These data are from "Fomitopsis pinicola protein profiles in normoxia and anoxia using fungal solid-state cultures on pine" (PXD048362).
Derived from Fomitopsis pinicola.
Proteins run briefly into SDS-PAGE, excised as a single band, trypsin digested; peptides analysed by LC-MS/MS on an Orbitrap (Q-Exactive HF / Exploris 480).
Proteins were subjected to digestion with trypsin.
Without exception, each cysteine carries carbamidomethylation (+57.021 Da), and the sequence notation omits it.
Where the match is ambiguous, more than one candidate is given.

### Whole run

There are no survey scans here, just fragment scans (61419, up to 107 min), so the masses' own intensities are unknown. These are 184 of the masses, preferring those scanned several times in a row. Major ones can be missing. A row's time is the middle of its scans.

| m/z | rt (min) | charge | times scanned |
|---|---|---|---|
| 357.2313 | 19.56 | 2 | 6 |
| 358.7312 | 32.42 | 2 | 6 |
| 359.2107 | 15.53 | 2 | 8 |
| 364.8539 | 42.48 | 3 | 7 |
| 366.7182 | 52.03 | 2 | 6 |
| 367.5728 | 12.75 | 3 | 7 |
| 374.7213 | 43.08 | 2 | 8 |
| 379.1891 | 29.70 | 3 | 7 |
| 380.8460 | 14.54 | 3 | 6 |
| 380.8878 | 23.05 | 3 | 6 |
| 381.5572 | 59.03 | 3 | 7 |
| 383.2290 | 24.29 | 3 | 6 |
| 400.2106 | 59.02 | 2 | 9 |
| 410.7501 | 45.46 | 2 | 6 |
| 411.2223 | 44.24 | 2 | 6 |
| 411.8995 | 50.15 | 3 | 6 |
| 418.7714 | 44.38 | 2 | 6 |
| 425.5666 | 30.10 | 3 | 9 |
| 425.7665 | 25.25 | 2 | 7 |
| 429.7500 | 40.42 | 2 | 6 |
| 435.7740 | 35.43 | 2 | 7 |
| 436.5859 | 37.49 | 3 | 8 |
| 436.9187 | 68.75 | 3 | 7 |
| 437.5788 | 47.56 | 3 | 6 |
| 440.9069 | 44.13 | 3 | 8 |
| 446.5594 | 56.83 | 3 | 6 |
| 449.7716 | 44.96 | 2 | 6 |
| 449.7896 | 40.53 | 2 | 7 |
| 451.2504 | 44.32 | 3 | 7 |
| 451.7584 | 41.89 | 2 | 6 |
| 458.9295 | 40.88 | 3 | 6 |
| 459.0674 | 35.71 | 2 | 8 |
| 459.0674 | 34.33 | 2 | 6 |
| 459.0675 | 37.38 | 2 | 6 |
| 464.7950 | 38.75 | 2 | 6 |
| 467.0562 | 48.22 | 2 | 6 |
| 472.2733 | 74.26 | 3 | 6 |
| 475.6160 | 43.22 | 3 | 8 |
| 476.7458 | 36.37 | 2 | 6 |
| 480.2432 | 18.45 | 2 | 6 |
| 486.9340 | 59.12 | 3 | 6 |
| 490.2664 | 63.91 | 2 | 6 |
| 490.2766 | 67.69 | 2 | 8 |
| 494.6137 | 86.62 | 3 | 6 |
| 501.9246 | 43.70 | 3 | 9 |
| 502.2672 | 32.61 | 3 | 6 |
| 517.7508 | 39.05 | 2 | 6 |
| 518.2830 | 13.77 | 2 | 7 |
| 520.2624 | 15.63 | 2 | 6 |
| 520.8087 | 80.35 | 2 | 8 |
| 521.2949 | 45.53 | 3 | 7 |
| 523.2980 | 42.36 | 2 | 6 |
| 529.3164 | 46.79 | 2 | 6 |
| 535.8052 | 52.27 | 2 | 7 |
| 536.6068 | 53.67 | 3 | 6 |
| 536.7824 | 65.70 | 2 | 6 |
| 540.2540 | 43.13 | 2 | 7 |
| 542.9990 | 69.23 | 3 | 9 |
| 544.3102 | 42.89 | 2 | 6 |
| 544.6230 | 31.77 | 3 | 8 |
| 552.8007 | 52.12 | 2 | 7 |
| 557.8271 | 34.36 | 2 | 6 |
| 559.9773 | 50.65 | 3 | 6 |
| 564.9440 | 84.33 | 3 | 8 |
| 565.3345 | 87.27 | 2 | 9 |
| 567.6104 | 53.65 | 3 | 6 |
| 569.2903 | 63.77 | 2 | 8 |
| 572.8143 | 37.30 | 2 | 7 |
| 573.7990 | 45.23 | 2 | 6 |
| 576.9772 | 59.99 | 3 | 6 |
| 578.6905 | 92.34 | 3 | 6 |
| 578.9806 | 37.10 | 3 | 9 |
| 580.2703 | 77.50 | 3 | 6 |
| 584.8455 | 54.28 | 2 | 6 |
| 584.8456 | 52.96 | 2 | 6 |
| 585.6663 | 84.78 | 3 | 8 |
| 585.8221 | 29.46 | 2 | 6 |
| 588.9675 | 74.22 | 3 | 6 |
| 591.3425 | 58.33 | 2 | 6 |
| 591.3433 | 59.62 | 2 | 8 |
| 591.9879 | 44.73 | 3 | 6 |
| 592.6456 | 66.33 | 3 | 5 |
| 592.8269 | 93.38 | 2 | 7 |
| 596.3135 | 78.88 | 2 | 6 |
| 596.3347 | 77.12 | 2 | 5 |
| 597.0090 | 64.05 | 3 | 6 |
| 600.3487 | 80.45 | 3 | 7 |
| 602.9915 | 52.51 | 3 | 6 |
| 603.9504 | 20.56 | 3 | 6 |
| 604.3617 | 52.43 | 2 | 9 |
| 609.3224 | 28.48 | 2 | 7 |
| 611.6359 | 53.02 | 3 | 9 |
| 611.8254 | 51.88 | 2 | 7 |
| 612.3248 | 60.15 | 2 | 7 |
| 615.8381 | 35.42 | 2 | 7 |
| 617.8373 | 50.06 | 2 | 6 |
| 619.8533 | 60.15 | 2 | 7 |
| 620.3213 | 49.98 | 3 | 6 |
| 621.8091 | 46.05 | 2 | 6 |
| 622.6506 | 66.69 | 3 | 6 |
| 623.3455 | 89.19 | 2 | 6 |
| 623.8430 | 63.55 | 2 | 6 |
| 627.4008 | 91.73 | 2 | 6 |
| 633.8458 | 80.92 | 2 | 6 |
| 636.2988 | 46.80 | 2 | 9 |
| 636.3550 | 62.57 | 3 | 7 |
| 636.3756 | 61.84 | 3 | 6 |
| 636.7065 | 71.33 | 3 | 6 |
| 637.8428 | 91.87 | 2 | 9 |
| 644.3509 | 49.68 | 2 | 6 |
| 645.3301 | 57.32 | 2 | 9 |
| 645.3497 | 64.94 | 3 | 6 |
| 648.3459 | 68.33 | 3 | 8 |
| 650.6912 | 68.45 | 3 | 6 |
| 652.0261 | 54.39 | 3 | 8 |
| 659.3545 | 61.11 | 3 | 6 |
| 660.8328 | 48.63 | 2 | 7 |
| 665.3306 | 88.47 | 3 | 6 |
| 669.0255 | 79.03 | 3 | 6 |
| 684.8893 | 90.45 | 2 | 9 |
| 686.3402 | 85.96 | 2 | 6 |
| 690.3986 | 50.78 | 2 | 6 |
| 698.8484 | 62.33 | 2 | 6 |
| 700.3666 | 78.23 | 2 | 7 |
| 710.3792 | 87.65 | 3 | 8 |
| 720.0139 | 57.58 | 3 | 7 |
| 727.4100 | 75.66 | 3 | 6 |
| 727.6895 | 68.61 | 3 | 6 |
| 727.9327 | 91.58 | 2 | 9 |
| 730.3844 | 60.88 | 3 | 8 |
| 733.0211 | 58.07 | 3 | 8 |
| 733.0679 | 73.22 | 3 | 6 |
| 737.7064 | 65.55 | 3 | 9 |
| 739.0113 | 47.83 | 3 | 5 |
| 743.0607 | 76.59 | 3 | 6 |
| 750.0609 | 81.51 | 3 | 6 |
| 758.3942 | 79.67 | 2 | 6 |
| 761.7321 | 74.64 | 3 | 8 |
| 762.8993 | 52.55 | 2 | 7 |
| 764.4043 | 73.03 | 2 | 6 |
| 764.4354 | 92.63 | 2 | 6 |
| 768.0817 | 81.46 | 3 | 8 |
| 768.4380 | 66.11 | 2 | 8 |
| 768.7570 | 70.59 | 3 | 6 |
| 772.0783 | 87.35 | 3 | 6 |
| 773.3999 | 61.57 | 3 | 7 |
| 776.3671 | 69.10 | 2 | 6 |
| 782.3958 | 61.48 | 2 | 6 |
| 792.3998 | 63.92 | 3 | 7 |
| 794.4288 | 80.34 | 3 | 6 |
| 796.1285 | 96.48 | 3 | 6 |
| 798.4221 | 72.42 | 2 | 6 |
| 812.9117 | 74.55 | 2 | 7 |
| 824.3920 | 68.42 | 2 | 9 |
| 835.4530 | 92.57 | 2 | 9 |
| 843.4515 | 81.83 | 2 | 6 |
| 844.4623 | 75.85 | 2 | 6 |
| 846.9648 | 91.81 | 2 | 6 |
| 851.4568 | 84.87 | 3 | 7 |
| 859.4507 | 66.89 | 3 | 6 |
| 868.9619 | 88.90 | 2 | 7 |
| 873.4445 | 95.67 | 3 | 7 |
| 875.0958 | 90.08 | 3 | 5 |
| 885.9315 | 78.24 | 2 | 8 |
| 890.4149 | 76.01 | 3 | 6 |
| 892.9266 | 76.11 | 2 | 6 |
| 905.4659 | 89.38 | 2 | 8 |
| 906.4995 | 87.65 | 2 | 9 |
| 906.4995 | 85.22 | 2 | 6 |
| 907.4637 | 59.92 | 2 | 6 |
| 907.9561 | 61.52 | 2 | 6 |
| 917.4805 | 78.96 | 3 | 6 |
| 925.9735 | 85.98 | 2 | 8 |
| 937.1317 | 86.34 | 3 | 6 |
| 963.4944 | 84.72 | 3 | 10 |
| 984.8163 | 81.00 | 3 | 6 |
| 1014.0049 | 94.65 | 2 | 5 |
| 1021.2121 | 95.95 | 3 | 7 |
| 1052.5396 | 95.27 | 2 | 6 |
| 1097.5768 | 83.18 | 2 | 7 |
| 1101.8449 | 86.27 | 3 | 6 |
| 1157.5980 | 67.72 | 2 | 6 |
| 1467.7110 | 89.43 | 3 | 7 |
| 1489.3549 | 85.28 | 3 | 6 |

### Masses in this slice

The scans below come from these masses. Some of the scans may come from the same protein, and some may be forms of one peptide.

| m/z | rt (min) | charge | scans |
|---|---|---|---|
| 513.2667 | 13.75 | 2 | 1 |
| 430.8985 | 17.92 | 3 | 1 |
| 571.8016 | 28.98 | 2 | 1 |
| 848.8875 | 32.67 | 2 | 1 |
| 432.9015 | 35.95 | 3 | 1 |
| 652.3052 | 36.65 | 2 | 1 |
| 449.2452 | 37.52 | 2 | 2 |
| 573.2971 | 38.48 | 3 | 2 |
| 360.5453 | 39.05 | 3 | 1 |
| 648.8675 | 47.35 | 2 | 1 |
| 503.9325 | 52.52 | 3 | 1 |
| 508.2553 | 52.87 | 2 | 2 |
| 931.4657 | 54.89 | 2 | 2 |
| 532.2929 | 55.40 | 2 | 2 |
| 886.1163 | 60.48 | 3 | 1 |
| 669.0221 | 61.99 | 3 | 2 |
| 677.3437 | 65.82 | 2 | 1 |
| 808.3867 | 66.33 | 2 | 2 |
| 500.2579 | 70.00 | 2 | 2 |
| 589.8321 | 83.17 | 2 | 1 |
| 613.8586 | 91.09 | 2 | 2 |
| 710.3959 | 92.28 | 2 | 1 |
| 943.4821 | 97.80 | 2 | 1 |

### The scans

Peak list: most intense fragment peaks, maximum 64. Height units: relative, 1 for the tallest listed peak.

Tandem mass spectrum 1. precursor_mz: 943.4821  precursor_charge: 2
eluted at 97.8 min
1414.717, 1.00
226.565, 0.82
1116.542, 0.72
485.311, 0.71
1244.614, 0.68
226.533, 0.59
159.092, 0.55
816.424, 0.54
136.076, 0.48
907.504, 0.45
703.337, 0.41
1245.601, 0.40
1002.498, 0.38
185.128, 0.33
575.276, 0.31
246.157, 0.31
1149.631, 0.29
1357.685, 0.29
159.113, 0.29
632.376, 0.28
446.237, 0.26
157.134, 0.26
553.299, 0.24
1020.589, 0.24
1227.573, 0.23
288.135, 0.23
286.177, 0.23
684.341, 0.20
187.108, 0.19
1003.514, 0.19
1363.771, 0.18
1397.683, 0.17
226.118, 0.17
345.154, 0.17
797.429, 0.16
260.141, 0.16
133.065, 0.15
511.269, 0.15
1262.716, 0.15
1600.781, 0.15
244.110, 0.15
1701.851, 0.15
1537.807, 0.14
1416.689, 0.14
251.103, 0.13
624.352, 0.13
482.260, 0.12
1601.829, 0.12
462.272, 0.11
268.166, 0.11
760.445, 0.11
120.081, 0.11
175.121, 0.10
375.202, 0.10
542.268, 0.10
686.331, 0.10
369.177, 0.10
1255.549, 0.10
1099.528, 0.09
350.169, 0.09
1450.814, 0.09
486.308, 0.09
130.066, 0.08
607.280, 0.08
Top candidate: ALTWGLQNWLQEAEAR (99%)
Source protein: Chitin-binding type-3 domain-containing protein (FOMPIDRAFT_159093, S8EQV6, Fomitopsis schrenkii)
Identified fragments: [(157.134, "a2+"), (159.092, "immonium W"), (175.121, "y1+"), (185.128, "b2+"), (244.110, "internal WG"), (246.157, "y2+"), (260.141, "internal TW-CO"), (268.166, "b3-H2O+"), (286.177, "b3+"), (288.135, "internal TW"), (345.154, "internal TWG"), (375.202, "y3+"), (446.237, "y4+"), (511.269, "b5-H2O+"), (575.276, "y5+"), (624.352, "b6-H2O+"), (703.337, "y6+"), (816.424, "y7+"), (1002.498, "y8+"), (1099.528, "y9-NH3+"), (1116.542, "y9+"), (1227.573, "y10-NH3+"), (1244.614, "y10+"), (1357.685, "y11+"), (1397.683, "y12-NH3+"), (1414.717, "y12+"), (1600.781, "y13+"), (1701.851, "y14+")]
Likely co-fragmented peptide: SVYSSTLEIFQFPQIK, 2+, precursor 944.00. Ions: b2+ 187.108, b3+ 350.169, y4+ 485.311, y5+ 632.376, y7+ 907.504, y8+ 1020.589, y9+ 1149.631, y10+ 1262.716, y11+ 1363.771

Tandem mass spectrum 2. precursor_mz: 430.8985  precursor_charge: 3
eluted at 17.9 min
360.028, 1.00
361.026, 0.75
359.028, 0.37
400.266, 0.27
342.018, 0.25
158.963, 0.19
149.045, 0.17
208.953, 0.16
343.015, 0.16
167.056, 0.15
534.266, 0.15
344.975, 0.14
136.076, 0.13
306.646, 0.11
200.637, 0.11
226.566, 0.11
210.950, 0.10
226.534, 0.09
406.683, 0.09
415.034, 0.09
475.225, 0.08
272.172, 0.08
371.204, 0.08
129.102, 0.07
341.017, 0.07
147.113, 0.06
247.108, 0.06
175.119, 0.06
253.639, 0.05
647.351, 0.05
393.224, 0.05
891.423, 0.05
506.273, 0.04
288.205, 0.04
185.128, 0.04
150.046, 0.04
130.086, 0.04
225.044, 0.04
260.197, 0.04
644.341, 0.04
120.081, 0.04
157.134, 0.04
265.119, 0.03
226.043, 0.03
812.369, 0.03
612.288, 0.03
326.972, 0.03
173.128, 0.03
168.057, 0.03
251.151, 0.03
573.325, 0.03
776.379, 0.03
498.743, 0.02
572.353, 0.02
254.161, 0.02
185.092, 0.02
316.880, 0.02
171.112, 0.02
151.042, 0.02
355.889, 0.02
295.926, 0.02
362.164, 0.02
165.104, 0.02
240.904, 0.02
Top candidate: VRDYIEDPRK (99%)
Source protein: dihydrolipoyllysine-residue succinyltransferase (FOMPIDRAFT_1160576, S8FV18, Fomitopsis schrenkii)
Identified fragments: [(120.081, "b2-NH3++"), (129.102, "y1-H2O+"), (130.086, "y1-NH3+"), (136.076, "immonium Y"), (147.113, "y1+"), (200.637, "y3++"), (371.204, "b3+"), (400.266, "y3+"), (506.273, "a4+"), (534.266, "b4+"), (644.341, "y5+"), (647.351, "b5+"), (891.423, "b7+")]

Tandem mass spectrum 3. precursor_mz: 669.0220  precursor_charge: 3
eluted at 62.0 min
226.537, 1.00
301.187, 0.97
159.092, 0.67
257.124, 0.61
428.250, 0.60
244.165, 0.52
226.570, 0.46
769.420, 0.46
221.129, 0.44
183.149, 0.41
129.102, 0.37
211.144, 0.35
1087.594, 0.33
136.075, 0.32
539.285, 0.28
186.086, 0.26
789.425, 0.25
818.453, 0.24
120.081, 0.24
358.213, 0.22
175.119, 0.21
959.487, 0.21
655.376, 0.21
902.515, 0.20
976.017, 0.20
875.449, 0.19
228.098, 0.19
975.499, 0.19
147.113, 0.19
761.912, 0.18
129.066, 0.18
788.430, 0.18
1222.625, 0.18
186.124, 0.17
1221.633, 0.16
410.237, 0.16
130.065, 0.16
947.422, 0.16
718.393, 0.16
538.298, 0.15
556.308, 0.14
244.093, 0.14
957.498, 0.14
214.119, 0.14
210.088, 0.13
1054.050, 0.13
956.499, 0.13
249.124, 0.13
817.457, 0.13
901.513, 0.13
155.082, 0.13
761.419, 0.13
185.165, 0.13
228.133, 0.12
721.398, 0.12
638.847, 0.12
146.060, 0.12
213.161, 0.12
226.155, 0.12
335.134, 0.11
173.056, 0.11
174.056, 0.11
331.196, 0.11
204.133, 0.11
Top candidate: DGTPLFVASAQHGPNVLPGK (90%)
Source protein: Chitin-binding type-3 domain-containing protein (FOMPIDRAFT_159093, S8EQV6, Fomitopsis schrenkii)
Identified fragments: [(120.081, "immonium F"), (129.102, "y1-H2O+"), (147.113, "y1+"), (173.056, "b2+"), (186.124, "y2-H2O+"), (204.133, "y2+"), (301.187, "y3+"), (761.419, "y15++"), (959.487, "b10+")]
Likely co-fragmented peptide: AGQINGYAGDVWNVQPSPK, 3+, precursor 667.67. Ions: b2+ 129.066, y2+ 244.165, b3+ 257.124, y3+ 331.196, y4+ 428.250, y5+ 556.308, y6+ 655.376, y7+ 769.420, b10+ 947.422

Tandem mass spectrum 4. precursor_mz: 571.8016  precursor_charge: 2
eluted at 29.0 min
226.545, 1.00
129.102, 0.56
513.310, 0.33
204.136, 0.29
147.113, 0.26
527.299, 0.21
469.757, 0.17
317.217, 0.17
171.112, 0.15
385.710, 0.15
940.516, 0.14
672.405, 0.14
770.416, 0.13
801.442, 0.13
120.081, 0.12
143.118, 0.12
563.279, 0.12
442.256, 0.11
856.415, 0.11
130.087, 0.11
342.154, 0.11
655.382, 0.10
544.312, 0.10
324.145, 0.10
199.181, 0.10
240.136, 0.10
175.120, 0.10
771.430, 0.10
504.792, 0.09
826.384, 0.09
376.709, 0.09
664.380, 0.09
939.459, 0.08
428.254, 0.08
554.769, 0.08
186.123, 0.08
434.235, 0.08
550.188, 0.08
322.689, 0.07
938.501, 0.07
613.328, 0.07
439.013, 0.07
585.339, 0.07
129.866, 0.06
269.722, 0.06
Top candidate: GFHEGGIQIGK (99%)
Source protein: Chitin-binding type-3 domain-containing protein (FOMPIDRAFT_159093, S8EQV6, Fomitopsis schrenkii)
Identified fragments: [(120.081, "immonium F"), (129.102, "y1-H2O+"), (130.087, "y1-NH3+"), (147.113, "y1+"), (186.123, "y2-H2O+"), (204.136, "y2+"), (317.217, "y3+"), (324.145, "b3-H2O+"), (342.154, "b3+"), (428.254, "y4-NH3+"), (469.757, "y9++"), (563.279, "prec-NH3++"), (655.382, "y7-NH3+"), (672.405, "y7+"), (801.442, "y8+"), (826.384, "b8+"), (938.501, "y9+"), (939.459, "b9+")]

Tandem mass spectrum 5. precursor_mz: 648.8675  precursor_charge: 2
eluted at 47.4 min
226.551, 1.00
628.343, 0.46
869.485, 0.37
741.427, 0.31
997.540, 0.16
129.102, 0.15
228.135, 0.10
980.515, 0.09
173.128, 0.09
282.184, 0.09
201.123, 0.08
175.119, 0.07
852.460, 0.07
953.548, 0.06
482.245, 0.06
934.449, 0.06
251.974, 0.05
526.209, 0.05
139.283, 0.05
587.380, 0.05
Top candidate: LSVQQLGARPVE (99%)
Source protein: Chitin-binding type-3 domain-containing protein (FOMPIDRAFT_159093, S8EQV6, Fomitopsis schrenkii)
Identified fragments: [(173.128, "a2+"), (201.123, "b2+"), (228.135, "internal VQ"), (282.184, "b3-H2O+"), (628.343, "y6+"), (741.427, "y7+"), (852.460, "y8-NH3+"), (869.485, "y8+"), (953.548, "b9+"), (980.515, "y9-NH3+"), (997.540, "y9+")]

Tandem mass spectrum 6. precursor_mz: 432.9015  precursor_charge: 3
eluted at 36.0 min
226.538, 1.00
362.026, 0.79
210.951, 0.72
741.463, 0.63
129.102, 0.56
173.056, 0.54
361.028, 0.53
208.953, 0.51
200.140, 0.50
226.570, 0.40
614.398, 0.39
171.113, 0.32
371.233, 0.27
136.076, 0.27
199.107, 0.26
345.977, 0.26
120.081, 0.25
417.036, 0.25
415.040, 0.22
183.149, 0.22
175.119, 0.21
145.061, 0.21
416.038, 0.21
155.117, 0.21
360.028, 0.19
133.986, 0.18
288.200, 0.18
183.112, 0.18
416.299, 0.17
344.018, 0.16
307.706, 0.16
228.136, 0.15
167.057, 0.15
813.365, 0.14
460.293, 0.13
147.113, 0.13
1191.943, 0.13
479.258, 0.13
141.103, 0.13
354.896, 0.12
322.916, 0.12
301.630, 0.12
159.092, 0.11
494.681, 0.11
Top candidate: DGANPTPLDKLR (90%)
Source protein: SLY1 protein (FOMPIDRAFT_100248, S8FTQ7, Fomitopsis schrenkii)
Identified fragments: [(145.061, "a2+"), (173.056, "b2+"), (175.119, "y1+"), (200.140, "y3-NH3++"), (288.200, "y2+"), (371.233, "y6++"), (416.299, "y3+"), (741.463, "y6+")]

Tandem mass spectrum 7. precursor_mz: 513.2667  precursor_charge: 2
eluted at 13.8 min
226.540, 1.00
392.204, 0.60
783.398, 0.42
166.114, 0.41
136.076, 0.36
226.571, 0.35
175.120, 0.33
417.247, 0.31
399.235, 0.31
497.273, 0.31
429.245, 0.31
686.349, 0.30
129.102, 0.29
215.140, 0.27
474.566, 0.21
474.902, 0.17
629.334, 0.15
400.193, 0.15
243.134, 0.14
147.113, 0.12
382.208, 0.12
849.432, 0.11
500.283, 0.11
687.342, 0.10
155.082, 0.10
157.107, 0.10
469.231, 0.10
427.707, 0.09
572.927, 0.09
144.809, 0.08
Top candidate: IEPGEAPQGK (99%)
Source protein: dihydrolipoyllysine-residue succinyltransferase (FOMPIDRAFT_1160576, S8FV18, Fomitopsis schrenkii)
Identified fragments: [(129.102, "y1-H2O+"), (147.113, "y1+"), (215.140, "a2+"), (243.134, "b2+"), (392.204, "y8++"), (429.245, "y4+"), (500.283, "y5+"), (629.334, "y6+"), (686.349, "y7+"), (783.398, "y8+")]

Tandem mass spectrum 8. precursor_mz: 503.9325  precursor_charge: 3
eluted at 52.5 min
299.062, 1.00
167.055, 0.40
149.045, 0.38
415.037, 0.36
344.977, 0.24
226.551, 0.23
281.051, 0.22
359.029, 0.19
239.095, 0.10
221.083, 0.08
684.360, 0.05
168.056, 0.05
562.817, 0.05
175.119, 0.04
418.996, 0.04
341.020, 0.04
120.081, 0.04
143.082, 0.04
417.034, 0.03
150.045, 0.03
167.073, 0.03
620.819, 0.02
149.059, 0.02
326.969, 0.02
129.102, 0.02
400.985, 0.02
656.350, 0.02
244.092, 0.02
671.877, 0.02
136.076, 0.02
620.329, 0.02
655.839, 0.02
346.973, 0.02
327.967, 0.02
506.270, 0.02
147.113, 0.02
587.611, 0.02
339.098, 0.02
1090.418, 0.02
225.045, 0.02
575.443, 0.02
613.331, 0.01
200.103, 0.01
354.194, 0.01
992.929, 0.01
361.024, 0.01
Top candidate: AAGADIAAFEYVRR (90%)
Source protein: SLY1 protein (FOMPIDRAFT_100248, S8FTQ7, Fomitopsis schrenkii)
Identified fragments: [(120.081, "immonium F"), (136.076, "immonium Y"), (143.082, "b2+"), (175.119, "y1+"), (200.103, "b3+"), (506.270, "y8++"), (562.817, "y9++"), (620.329, "y10++"), (655.839, "y11++"), (684.360, "y12++")]

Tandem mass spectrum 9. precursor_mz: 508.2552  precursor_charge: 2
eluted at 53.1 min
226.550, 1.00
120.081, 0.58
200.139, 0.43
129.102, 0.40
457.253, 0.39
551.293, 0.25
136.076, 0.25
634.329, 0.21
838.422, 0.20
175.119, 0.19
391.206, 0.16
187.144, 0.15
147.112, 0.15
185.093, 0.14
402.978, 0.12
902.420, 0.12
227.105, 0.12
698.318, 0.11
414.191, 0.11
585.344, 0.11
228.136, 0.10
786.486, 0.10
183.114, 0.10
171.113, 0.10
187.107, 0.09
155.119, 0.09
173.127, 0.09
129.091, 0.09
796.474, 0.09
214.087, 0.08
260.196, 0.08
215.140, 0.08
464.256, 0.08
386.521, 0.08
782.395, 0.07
Top candidate: LGFM(+15.99)SAFAR (99%)
Source protein: dihydrolipoyllysine-residue succinyltransferase (FOMPIDRAFT_1160576, S8FV18, Fomitopsis schrenkii)
Identified fragments: [(120.081, "immonium F"), (171.113, "b2+"), (175.119, "y1+"), (414.191, "y7-H2O++"), (464.256, "y4+"), (551.293, "y5+"), (634.329, "y6-CH4SO+"), (698.318, "y6+"), (838.422, "y8-CH4SO+"), (902.420, "y8+")]

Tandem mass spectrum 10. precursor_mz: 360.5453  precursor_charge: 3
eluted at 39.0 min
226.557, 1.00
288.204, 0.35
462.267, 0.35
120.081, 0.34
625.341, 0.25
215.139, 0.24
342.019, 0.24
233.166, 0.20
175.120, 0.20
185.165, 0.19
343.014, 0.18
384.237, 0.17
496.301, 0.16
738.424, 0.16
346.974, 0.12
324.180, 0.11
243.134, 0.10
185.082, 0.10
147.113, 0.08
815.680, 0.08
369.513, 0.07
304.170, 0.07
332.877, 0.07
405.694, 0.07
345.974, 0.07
Top candidate: VLELEAHLR (95%)
Source protein: J domain-containing protein (FOMPIDRAFT_1026237, S8DSZ0, Fomitopsis schrenkii)
Identified fragments: [(175.120, "y1+"), (185.165, "a2+"), (288.204, "y2+"), (304.170, "y5-H2O++"), (496.301, "y4+"), (625.341, "y5+"), (738.424, "y6+")]

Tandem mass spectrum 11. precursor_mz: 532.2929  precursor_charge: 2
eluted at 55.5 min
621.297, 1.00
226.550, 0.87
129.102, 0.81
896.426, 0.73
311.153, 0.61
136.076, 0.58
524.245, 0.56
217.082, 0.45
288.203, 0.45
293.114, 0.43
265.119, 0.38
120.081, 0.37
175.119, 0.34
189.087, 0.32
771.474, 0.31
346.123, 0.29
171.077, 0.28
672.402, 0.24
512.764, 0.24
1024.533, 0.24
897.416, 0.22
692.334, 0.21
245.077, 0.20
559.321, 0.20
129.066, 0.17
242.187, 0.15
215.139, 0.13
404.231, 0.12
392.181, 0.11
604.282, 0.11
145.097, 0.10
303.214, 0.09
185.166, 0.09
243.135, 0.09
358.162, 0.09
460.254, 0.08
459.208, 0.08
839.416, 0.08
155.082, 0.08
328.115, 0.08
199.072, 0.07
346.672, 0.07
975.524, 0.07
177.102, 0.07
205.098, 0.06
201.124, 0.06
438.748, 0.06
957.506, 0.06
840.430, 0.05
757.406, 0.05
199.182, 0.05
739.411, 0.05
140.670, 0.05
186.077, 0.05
Top candidate: YEVLVGDIR (99%)
Source protein: Chitin-binding type-3 domain-containing protein (FOMPIDRAFT_159093, S8EQV6, Fomitopsis schrenkii)
Identified fragments: [(136.076, "immonium Y"), (175.119, "y1+"), (265.119, "a2+"), (288.203, "y2+"), (293.114, "b2+"), (392.181, "b3+"), (460.254, "y4+"), (559.321, "y5+"), (672.402, "y6+"), (771.474, "y7+")]
Likely co-fragmented peptide: TDEILKGFAPGYER, 3+, precursor 532.61. Ions: b2+ 217.082, b3+ 346.123, b4+ 459.208, y4+ 524.245, y5+ 621.297, y6+ 692.334, b7+ 757.406, y8+ 896.426

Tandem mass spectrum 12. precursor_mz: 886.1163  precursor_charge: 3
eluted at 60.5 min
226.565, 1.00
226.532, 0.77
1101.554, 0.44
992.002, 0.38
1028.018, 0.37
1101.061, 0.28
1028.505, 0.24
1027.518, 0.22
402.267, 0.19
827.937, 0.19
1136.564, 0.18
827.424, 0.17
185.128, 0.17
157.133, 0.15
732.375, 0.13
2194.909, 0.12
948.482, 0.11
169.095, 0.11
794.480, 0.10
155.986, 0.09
Top candidate: ALEAAFASQNPSAALEAEGRPTEAVR (90%)
Source protein: Uncharacterized protein (FOMPIDRAFT_101848, S8F9V8, Fomitopsis schrenkii)
Identified fragments: [(157.133, "a2+"), (185.128, "b2+"), (827.424, "y16++"), (948.482, "y18++"), (992.002, "y19++"), (1027.518, "y20++"), (1028.018, "y20++ M+1"), (1101.061, "y21++"), (1101.554, "y21++ M+1"), (1136.564, "y22++")]

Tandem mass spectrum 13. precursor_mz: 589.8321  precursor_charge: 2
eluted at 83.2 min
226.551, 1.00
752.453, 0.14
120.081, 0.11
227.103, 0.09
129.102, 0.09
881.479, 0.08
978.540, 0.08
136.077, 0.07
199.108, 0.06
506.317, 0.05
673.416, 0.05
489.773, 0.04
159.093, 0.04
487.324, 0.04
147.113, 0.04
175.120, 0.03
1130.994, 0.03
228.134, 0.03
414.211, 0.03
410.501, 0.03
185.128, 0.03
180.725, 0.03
Top candidate: TPVPTGPPVWK (65%)
Source protein: SLY1 protein (FOMPIDRAFT_100248, S8FTQ7, Fomitopsis schrenkii), if the peptide is right
Identified fragments: [(129.102, "y1-H2O+"), (147.113, "y1+"), (159.093, "immonium W"), (199.108, "b2+"), (881.479, "y8+")]

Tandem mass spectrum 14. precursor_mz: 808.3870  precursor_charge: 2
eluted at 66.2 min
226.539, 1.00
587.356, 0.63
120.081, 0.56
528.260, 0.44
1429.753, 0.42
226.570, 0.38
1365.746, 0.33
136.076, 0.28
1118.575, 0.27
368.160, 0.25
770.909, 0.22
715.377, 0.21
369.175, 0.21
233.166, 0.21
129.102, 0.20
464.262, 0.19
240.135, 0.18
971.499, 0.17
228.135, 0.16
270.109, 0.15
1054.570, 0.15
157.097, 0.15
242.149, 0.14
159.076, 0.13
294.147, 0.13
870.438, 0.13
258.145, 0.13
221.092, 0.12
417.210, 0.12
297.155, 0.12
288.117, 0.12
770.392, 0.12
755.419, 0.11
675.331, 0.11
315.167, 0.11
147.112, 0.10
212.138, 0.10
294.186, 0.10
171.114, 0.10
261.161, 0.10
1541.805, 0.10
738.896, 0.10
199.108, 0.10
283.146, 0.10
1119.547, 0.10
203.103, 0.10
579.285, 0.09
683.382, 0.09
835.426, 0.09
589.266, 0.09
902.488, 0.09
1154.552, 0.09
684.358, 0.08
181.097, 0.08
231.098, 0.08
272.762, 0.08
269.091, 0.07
Top candidate: no reliable match
Seems to contain ions of: VGTEGYFIQPTIFTDVKPHM(+15.99)K, 3+, precursor 808.75. Ions: y1+ 147.112, b2+ 157.097, b3+ 258.145, y2+ 294.147, y4+ 528.260, y6+ 755.419, y8+ 971.499, y12+ 1429.753

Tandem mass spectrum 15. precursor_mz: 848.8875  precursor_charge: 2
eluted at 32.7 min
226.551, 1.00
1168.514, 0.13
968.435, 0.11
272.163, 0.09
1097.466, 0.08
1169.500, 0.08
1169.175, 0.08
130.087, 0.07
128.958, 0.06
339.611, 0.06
Top candidate: SAIEQAEYDGNSADVK (90%)
Source protein: J domain-containing protein (FOMPIDRAFT_1026237, S8DSZ0, Fomitopsis schrenkii)
Identified fragments: [(130.087, "y1-NH3+"), (272.163, "b3+"), (968.435, "y9+"), (1097.466, "y10+"), (1168.514, "y11+")]

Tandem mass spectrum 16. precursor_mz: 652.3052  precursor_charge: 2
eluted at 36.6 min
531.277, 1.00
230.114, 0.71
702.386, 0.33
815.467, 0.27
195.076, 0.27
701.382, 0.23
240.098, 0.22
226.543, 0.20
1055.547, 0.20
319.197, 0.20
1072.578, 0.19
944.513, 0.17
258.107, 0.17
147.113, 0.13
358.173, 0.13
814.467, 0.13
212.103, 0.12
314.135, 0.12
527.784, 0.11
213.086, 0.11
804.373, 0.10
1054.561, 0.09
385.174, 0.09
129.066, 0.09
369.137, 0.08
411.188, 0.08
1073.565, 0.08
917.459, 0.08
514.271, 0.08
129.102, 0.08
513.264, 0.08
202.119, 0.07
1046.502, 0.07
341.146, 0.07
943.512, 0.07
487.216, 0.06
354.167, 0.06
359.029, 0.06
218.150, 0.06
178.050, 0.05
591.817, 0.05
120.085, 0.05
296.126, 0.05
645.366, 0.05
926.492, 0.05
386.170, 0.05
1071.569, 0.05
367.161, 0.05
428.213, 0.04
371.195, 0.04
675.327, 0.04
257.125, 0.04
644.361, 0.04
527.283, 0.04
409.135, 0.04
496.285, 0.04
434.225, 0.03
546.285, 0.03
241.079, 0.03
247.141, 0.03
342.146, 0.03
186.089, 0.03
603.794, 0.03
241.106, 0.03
Top candidate: EQEIEEEIER (99%)
Source protein: SLY1 protein (FOMPIDRAFT_100248, S8FTQ7, Fomitopsis schrenkii)
Identified fragments: [(230.114, "a2+"), (240.098, "b2-H2O+"), (241.079, "b2-NH3+"), (258.107, "b2+"), (369.137, "b3-H2O+"), (546.285, "y4+"), (675.327, "y5+"), (804.373, "y6+"), (917.459, "y7+"), (1046.502, "y8+")]
Likely co-fragmented peptide: TQQELGIPDTAK, 2+, precursor 650.84. Ions: y1+ 147.113, y2+ 218.150, y3+ 319.197, b3+ 358.173, y4+ 434.225, b4+ 487.216, y5+ 531.277, y6+ 644.361, y7+ 701.382, y8+ 814.467, y9+ 943.512, y10+ 1071.569

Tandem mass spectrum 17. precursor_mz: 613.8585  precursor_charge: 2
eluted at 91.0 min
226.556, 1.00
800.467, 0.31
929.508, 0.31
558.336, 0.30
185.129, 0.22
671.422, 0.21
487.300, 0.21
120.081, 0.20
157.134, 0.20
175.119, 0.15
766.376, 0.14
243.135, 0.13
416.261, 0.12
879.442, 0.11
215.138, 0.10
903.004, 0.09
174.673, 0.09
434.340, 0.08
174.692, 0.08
Top candidate: ALLEELAAAVAR (99%)
Source protein: SLY1 protein (FOMPIDRAFT_100248, S8FTQ7, Fomitopsis schrenkii)
Identified fragments: [(157.134, "a2+"), (175.119, "y1+"), (185.129, "b2+"), (215.138, "internal LE-CO"), (243.135, "internal LE"), (416.261, "y4+"), (487.300, "y5+"), (558.336, "y6+"), (671.422, "y7+"), (800.467, "y8+"), (929.508, "y9+")]

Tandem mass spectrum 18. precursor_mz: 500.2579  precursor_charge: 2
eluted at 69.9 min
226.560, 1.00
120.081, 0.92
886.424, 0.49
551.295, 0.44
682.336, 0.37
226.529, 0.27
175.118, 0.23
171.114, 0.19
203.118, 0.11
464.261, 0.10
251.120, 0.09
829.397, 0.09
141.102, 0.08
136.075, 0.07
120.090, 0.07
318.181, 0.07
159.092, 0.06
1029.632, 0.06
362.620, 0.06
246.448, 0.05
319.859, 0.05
Against scan 9, the neutral mass is about 15.99 Da lighter. Recurring here: scan 9's b2+, y1+, y4+ and y5+. Shifted by that mass: scan 9's y6+ to 682.336, y8+ to 886.424.
Top candidate: LGFMSAFAR (99%)
Source protein: dihydrolipoyllysine-residue succinyltransferase (FOMPIDRAFT_1160576, S8FV18, Fomitopsis schrenkii)
Identified fragments: [(120.081, "immonium F"), (171.114, "b2+"), (175.118, "y1+"), (318.181, "b3+"), (464.261, "y4+"), (551.295, "y5+"), (682.336, "y6+"), (829.397, "y7+"), (886.424, "y8+")]

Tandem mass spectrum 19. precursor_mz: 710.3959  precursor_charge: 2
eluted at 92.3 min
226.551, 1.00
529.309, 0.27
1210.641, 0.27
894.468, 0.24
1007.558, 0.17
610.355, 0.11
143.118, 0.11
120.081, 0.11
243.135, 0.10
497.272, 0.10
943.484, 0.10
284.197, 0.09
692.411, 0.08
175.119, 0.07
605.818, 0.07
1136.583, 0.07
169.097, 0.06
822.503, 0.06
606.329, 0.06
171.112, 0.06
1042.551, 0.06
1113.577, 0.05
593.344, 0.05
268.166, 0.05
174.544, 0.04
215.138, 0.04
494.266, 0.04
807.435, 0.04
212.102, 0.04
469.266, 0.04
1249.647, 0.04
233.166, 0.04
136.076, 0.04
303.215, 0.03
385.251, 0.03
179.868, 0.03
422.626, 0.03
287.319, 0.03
Top candidate: GILEISDVVFATR (99%)
Source protein: Rhamnogalacturonase A/B/Epimerase-like pectate lyase domain-containing protein (FOMPIDRAFT_141879, S8FKY1, Fomitopsis schrenkii)
Identified fragments: [(120.081, "immonium F"), (143.118, "a2+"), (171.112, "b2+"), (175.119, "y1+"), (284.197, "b3+"), (494.266, "y4+"), (593.344, "y5+"), (692.411, "y6+"), (807.435, "y7+"), (894.468, "y8+"), (1007.558, "y9+"), (1136.583, "y10+")]

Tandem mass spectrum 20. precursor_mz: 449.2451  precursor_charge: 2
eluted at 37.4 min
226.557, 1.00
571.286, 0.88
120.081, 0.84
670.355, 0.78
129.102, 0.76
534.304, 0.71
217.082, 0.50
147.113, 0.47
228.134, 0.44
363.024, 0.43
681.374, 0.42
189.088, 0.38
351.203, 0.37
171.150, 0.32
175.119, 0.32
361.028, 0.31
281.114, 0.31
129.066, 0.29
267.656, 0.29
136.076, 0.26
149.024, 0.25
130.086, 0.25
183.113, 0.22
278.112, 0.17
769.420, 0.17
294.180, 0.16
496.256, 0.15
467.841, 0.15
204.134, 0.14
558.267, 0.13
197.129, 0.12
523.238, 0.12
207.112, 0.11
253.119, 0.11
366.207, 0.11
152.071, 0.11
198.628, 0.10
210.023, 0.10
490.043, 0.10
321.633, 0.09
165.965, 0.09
Top candidate: GAVVGYGFK (99%)
Source protein: Chitin-binding type-3 domain-containing protein (FOMPIDRAFT_159093, S8EQV6, Fomitopsis schrenkii)
Identified fragments: [(120.081, "immonium F"), (129.066, "b2+"), (129.102, "y1-H2O+"), (130.086, "y1-NH3+"), (136.076, "immonium Y"), (147.113, "y1+"), (228.134, "b3+"), (278.112, "internal GYG"), (294.180, "y2+"), (351.203, "y3+"), (366.207, "b5-H2O+"), (496.256, "y4-H2O+"), (571.286, "y5+"), (670.355, "y6+"), (769.420, "y7+")]

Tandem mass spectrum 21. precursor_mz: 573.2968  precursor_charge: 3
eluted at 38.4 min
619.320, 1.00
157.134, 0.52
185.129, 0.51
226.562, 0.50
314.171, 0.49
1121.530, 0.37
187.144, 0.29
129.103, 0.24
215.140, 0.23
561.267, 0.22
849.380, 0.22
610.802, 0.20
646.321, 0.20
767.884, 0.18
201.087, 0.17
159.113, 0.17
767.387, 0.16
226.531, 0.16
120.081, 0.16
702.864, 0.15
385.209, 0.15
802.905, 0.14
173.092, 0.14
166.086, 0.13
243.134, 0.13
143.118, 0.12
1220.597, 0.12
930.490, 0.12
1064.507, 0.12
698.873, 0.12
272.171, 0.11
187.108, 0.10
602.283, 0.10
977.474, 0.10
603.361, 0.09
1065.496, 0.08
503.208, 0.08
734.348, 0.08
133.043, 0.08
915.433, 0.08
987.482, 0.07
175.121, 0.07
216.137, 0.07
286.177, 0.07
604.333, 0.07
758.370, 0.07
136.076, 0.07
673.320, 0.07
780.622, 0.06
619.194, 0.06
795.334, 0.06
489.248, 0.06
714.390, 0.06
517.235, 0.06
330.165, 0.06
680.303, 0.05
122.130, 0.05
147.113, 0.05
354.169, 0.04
Top candidate: none found

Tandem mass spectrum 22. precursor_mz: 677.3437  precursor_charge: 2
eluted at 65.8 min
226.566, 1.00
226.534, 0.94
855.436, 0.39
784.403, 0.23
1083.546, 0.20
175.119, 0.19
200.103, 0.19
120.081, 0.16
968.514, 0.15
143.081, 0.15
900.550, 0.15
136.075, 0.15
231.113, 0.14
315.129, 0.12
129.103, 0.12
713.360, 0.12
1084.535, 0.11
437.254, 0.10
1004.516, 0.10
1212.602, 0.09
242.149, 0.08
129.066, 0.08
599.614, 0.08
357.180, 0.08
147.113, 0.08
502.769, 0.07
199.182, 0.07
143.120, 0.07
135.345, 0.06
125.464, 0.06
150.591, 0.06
Compared with scan 8, the neutral mass is about 156.10 Da lighter. Shared peaks include scan 8's b2+, b3+ and y1+.
Top candidate: AAGADIAAFEYVR (99%)
Source protein: SLY1 protein (FOMPIDRAFT_100248, S8FTQ7, Fomitopsis schrenkii)
Identified fragments: [(120.081, "immonium F"), (136.075, "immonium Y"), (143.081, "b2+"), (175.119, "y1+"), (200.103, "b3+"), (315.129, "internal AGAD"), (357.180, "internal GADI"), (437.254, "y3+"), (713.360, "y5+"), (784.403, "y6+"), (855.436, "y7+"), (968.514, "y8+"), (1083.546, "y9+")]

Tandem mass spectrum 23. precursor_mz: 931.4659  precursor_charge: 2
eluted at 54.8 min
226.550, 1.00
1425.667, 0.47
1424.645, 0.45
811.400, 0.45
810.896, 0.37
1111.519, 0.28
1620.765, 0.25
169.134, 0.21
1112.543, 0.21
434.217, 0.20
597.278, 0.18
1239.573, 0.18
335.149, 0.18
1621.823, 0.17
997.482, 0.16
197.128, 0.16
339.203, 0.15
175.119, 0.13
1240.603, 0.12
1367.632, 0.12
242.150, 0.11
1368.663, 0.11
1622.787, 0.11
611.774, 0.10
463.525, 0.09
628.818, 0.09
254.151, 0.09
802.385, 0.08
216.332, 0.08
Top candidate: GALPVGQQNGETLYVCR (99%)
Source protein: Chitin-binding type-3 domain-containing protein (FOMPIDRAFT_159093, S8EQV6, Fomitopsis schrenkii)
Identified fragments: [(169.134, "internal PV-CO"), (175.119, "y1+"), (197.128, "internal PV"), (242.150, "b3+"), (254.151, "internal PVG"), (335.149, "y2+"), (339.203, "b4+"), (434.217, "y3+"), (597.278, "y4+"), (611.774, "y10-NH3++"), (802.385, "y14-NH3++"), (810.896, "y14++"), (811.400, "y6+"), (997.482, "y8+"), (1111.519, "y9+"), (1239.573, "y10+"), (1367.632, "y11+"), (1424.645, "y12+"), (1620.765, "y14+")]

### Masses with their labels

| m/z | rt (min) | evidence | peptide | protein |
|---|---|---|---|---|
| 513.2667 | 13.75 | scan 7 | IEPGEAPQGK | dihydrolipoyllysine-residue succinyltransferase (S8FV18) |
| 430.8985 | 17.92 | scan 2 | VRDYIEDPRK | dihydrolipoyllysine-residue succinyltransferase (S8FV18) |
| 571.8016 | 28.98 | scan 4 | GFHEGGIQIGK | Chitin-binding type-3 domain-containing protein (S8EQV6) |
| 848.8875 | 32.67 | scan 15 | SAIEQAEYDGNSADVK | J domain-containing protein (S8DSZ0) |
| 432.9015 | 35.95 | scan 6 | DGANPTPLDKLR | SLY1 protein (S8FTQ7) |
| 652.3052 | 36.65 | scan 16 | EQEIEEEIER | SLY1 protein (S8FTQ7) |
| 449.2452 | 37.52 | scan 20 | GAVVGYGFK | Chitin-binding type-3 domain-containing protein (S8EQV6) |
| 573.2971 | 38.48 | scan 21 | unknown | - |
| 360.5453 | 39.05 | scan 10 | VLELEAHLR | J domain-containing protein (S8DSZ0) |
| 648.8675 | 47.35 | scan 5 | LSVQQLGARPVE | Chitin-binding type-3 domain-containing protein (S8EQV6) |
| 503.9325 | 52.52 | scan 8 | AAGADIAAFEYVRR | SLY1 protein (S8FTQ7) |
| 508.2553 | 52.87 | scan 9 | LGFM(+15.99)SAFAR | dihydrolipoyllysine-residue succinyltransferase (S8FV18) |
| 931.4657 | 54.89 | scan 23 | GALPVGQQNGETLYVCR | Chitin-binding type-3 domain-containing protein (S8EQV6) |
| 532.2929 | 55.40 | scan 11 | YEVLVGDIR | Chitin-binding type-3 domain-containing protein (S8EQV6) |
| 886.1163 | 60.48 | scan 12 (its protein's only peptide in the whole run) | ALEAAFASQNPSAALEAEGRPTEAVR | Uncharacterized protein (S8F9V8) (rests on one peptide) |
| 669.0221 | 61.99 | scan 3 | DGTPLFVASAQHGPNVLPGK | Chitin-binding type-3 domain-containing protein (S8EQV6) |
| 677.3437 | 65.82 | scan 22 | AAGADIAAFEYVR | SLY1 protein (S8FTQ7) |
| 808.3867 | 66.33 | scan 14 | unknown | - |
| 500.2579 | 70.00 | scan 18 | LGFMSAFAR | dihydrolipoyllysine-residue succinyltransferase (S8FV18) |
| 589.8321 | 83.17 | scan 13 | TPVPTGPPVWK (uncertain) | SLY1 protein (S8FTQ7), if the peptide is right |
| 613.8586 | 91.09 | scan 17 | ALLEELAAAVAR | SLY1 protein (S8FTQ7) |
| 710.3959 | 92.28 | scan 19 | GILEISDVVFATR | Rhamnogalacturonase A/B/Epimerase-like pectate lyase domain-containing protein (S8FKY1) |
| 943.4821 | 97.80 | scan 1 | ALTWGLQNWLQEAEAR | Chitin-binding type-3 domain-containing protein (S8EQV6) |

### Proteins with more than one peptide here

- Scans 1, 3, 4, 5, 11, 20 and 23: 7 peptides of Chitin-binding type-3 domain-containing protein (FOMPIDRAFT_159093, S8EQV6, Fomitopsis schrenkii). These scans cover residues 165-180, 206-233, 241-249, 256-264, 275-286 and 292-311 of its 339 residues.
- Scans 2, 7, 9 and 18: 3 peptides of dihydrolipoyllysine-residue succinyltransferase (FOMPIDRAFT_1160576, S8FV18, Fomitopsis schrenkii). These scans cover residues 120-129, 269-277 and 428-437 of its 441 residues.
- Scans 6, 8, 16, 17 and 22: 5 peptides of SLY1 protein (FOMPIDRAFT_100248, S8FTQ7, Fomitopsis schrenkii). These scans cover residues 144-155, 219-228, 465-476 and 504-517 of its 704 residues. Scan 13 may belong here too.
- Scans 10 and 15: 2 peptides of J domain-containing protein (FOMPIDRAFT_1026237, S8DSZ0, Fomitopsis schrenkii). These scans cover residues 145-153 and 370-385 of its 535 residues.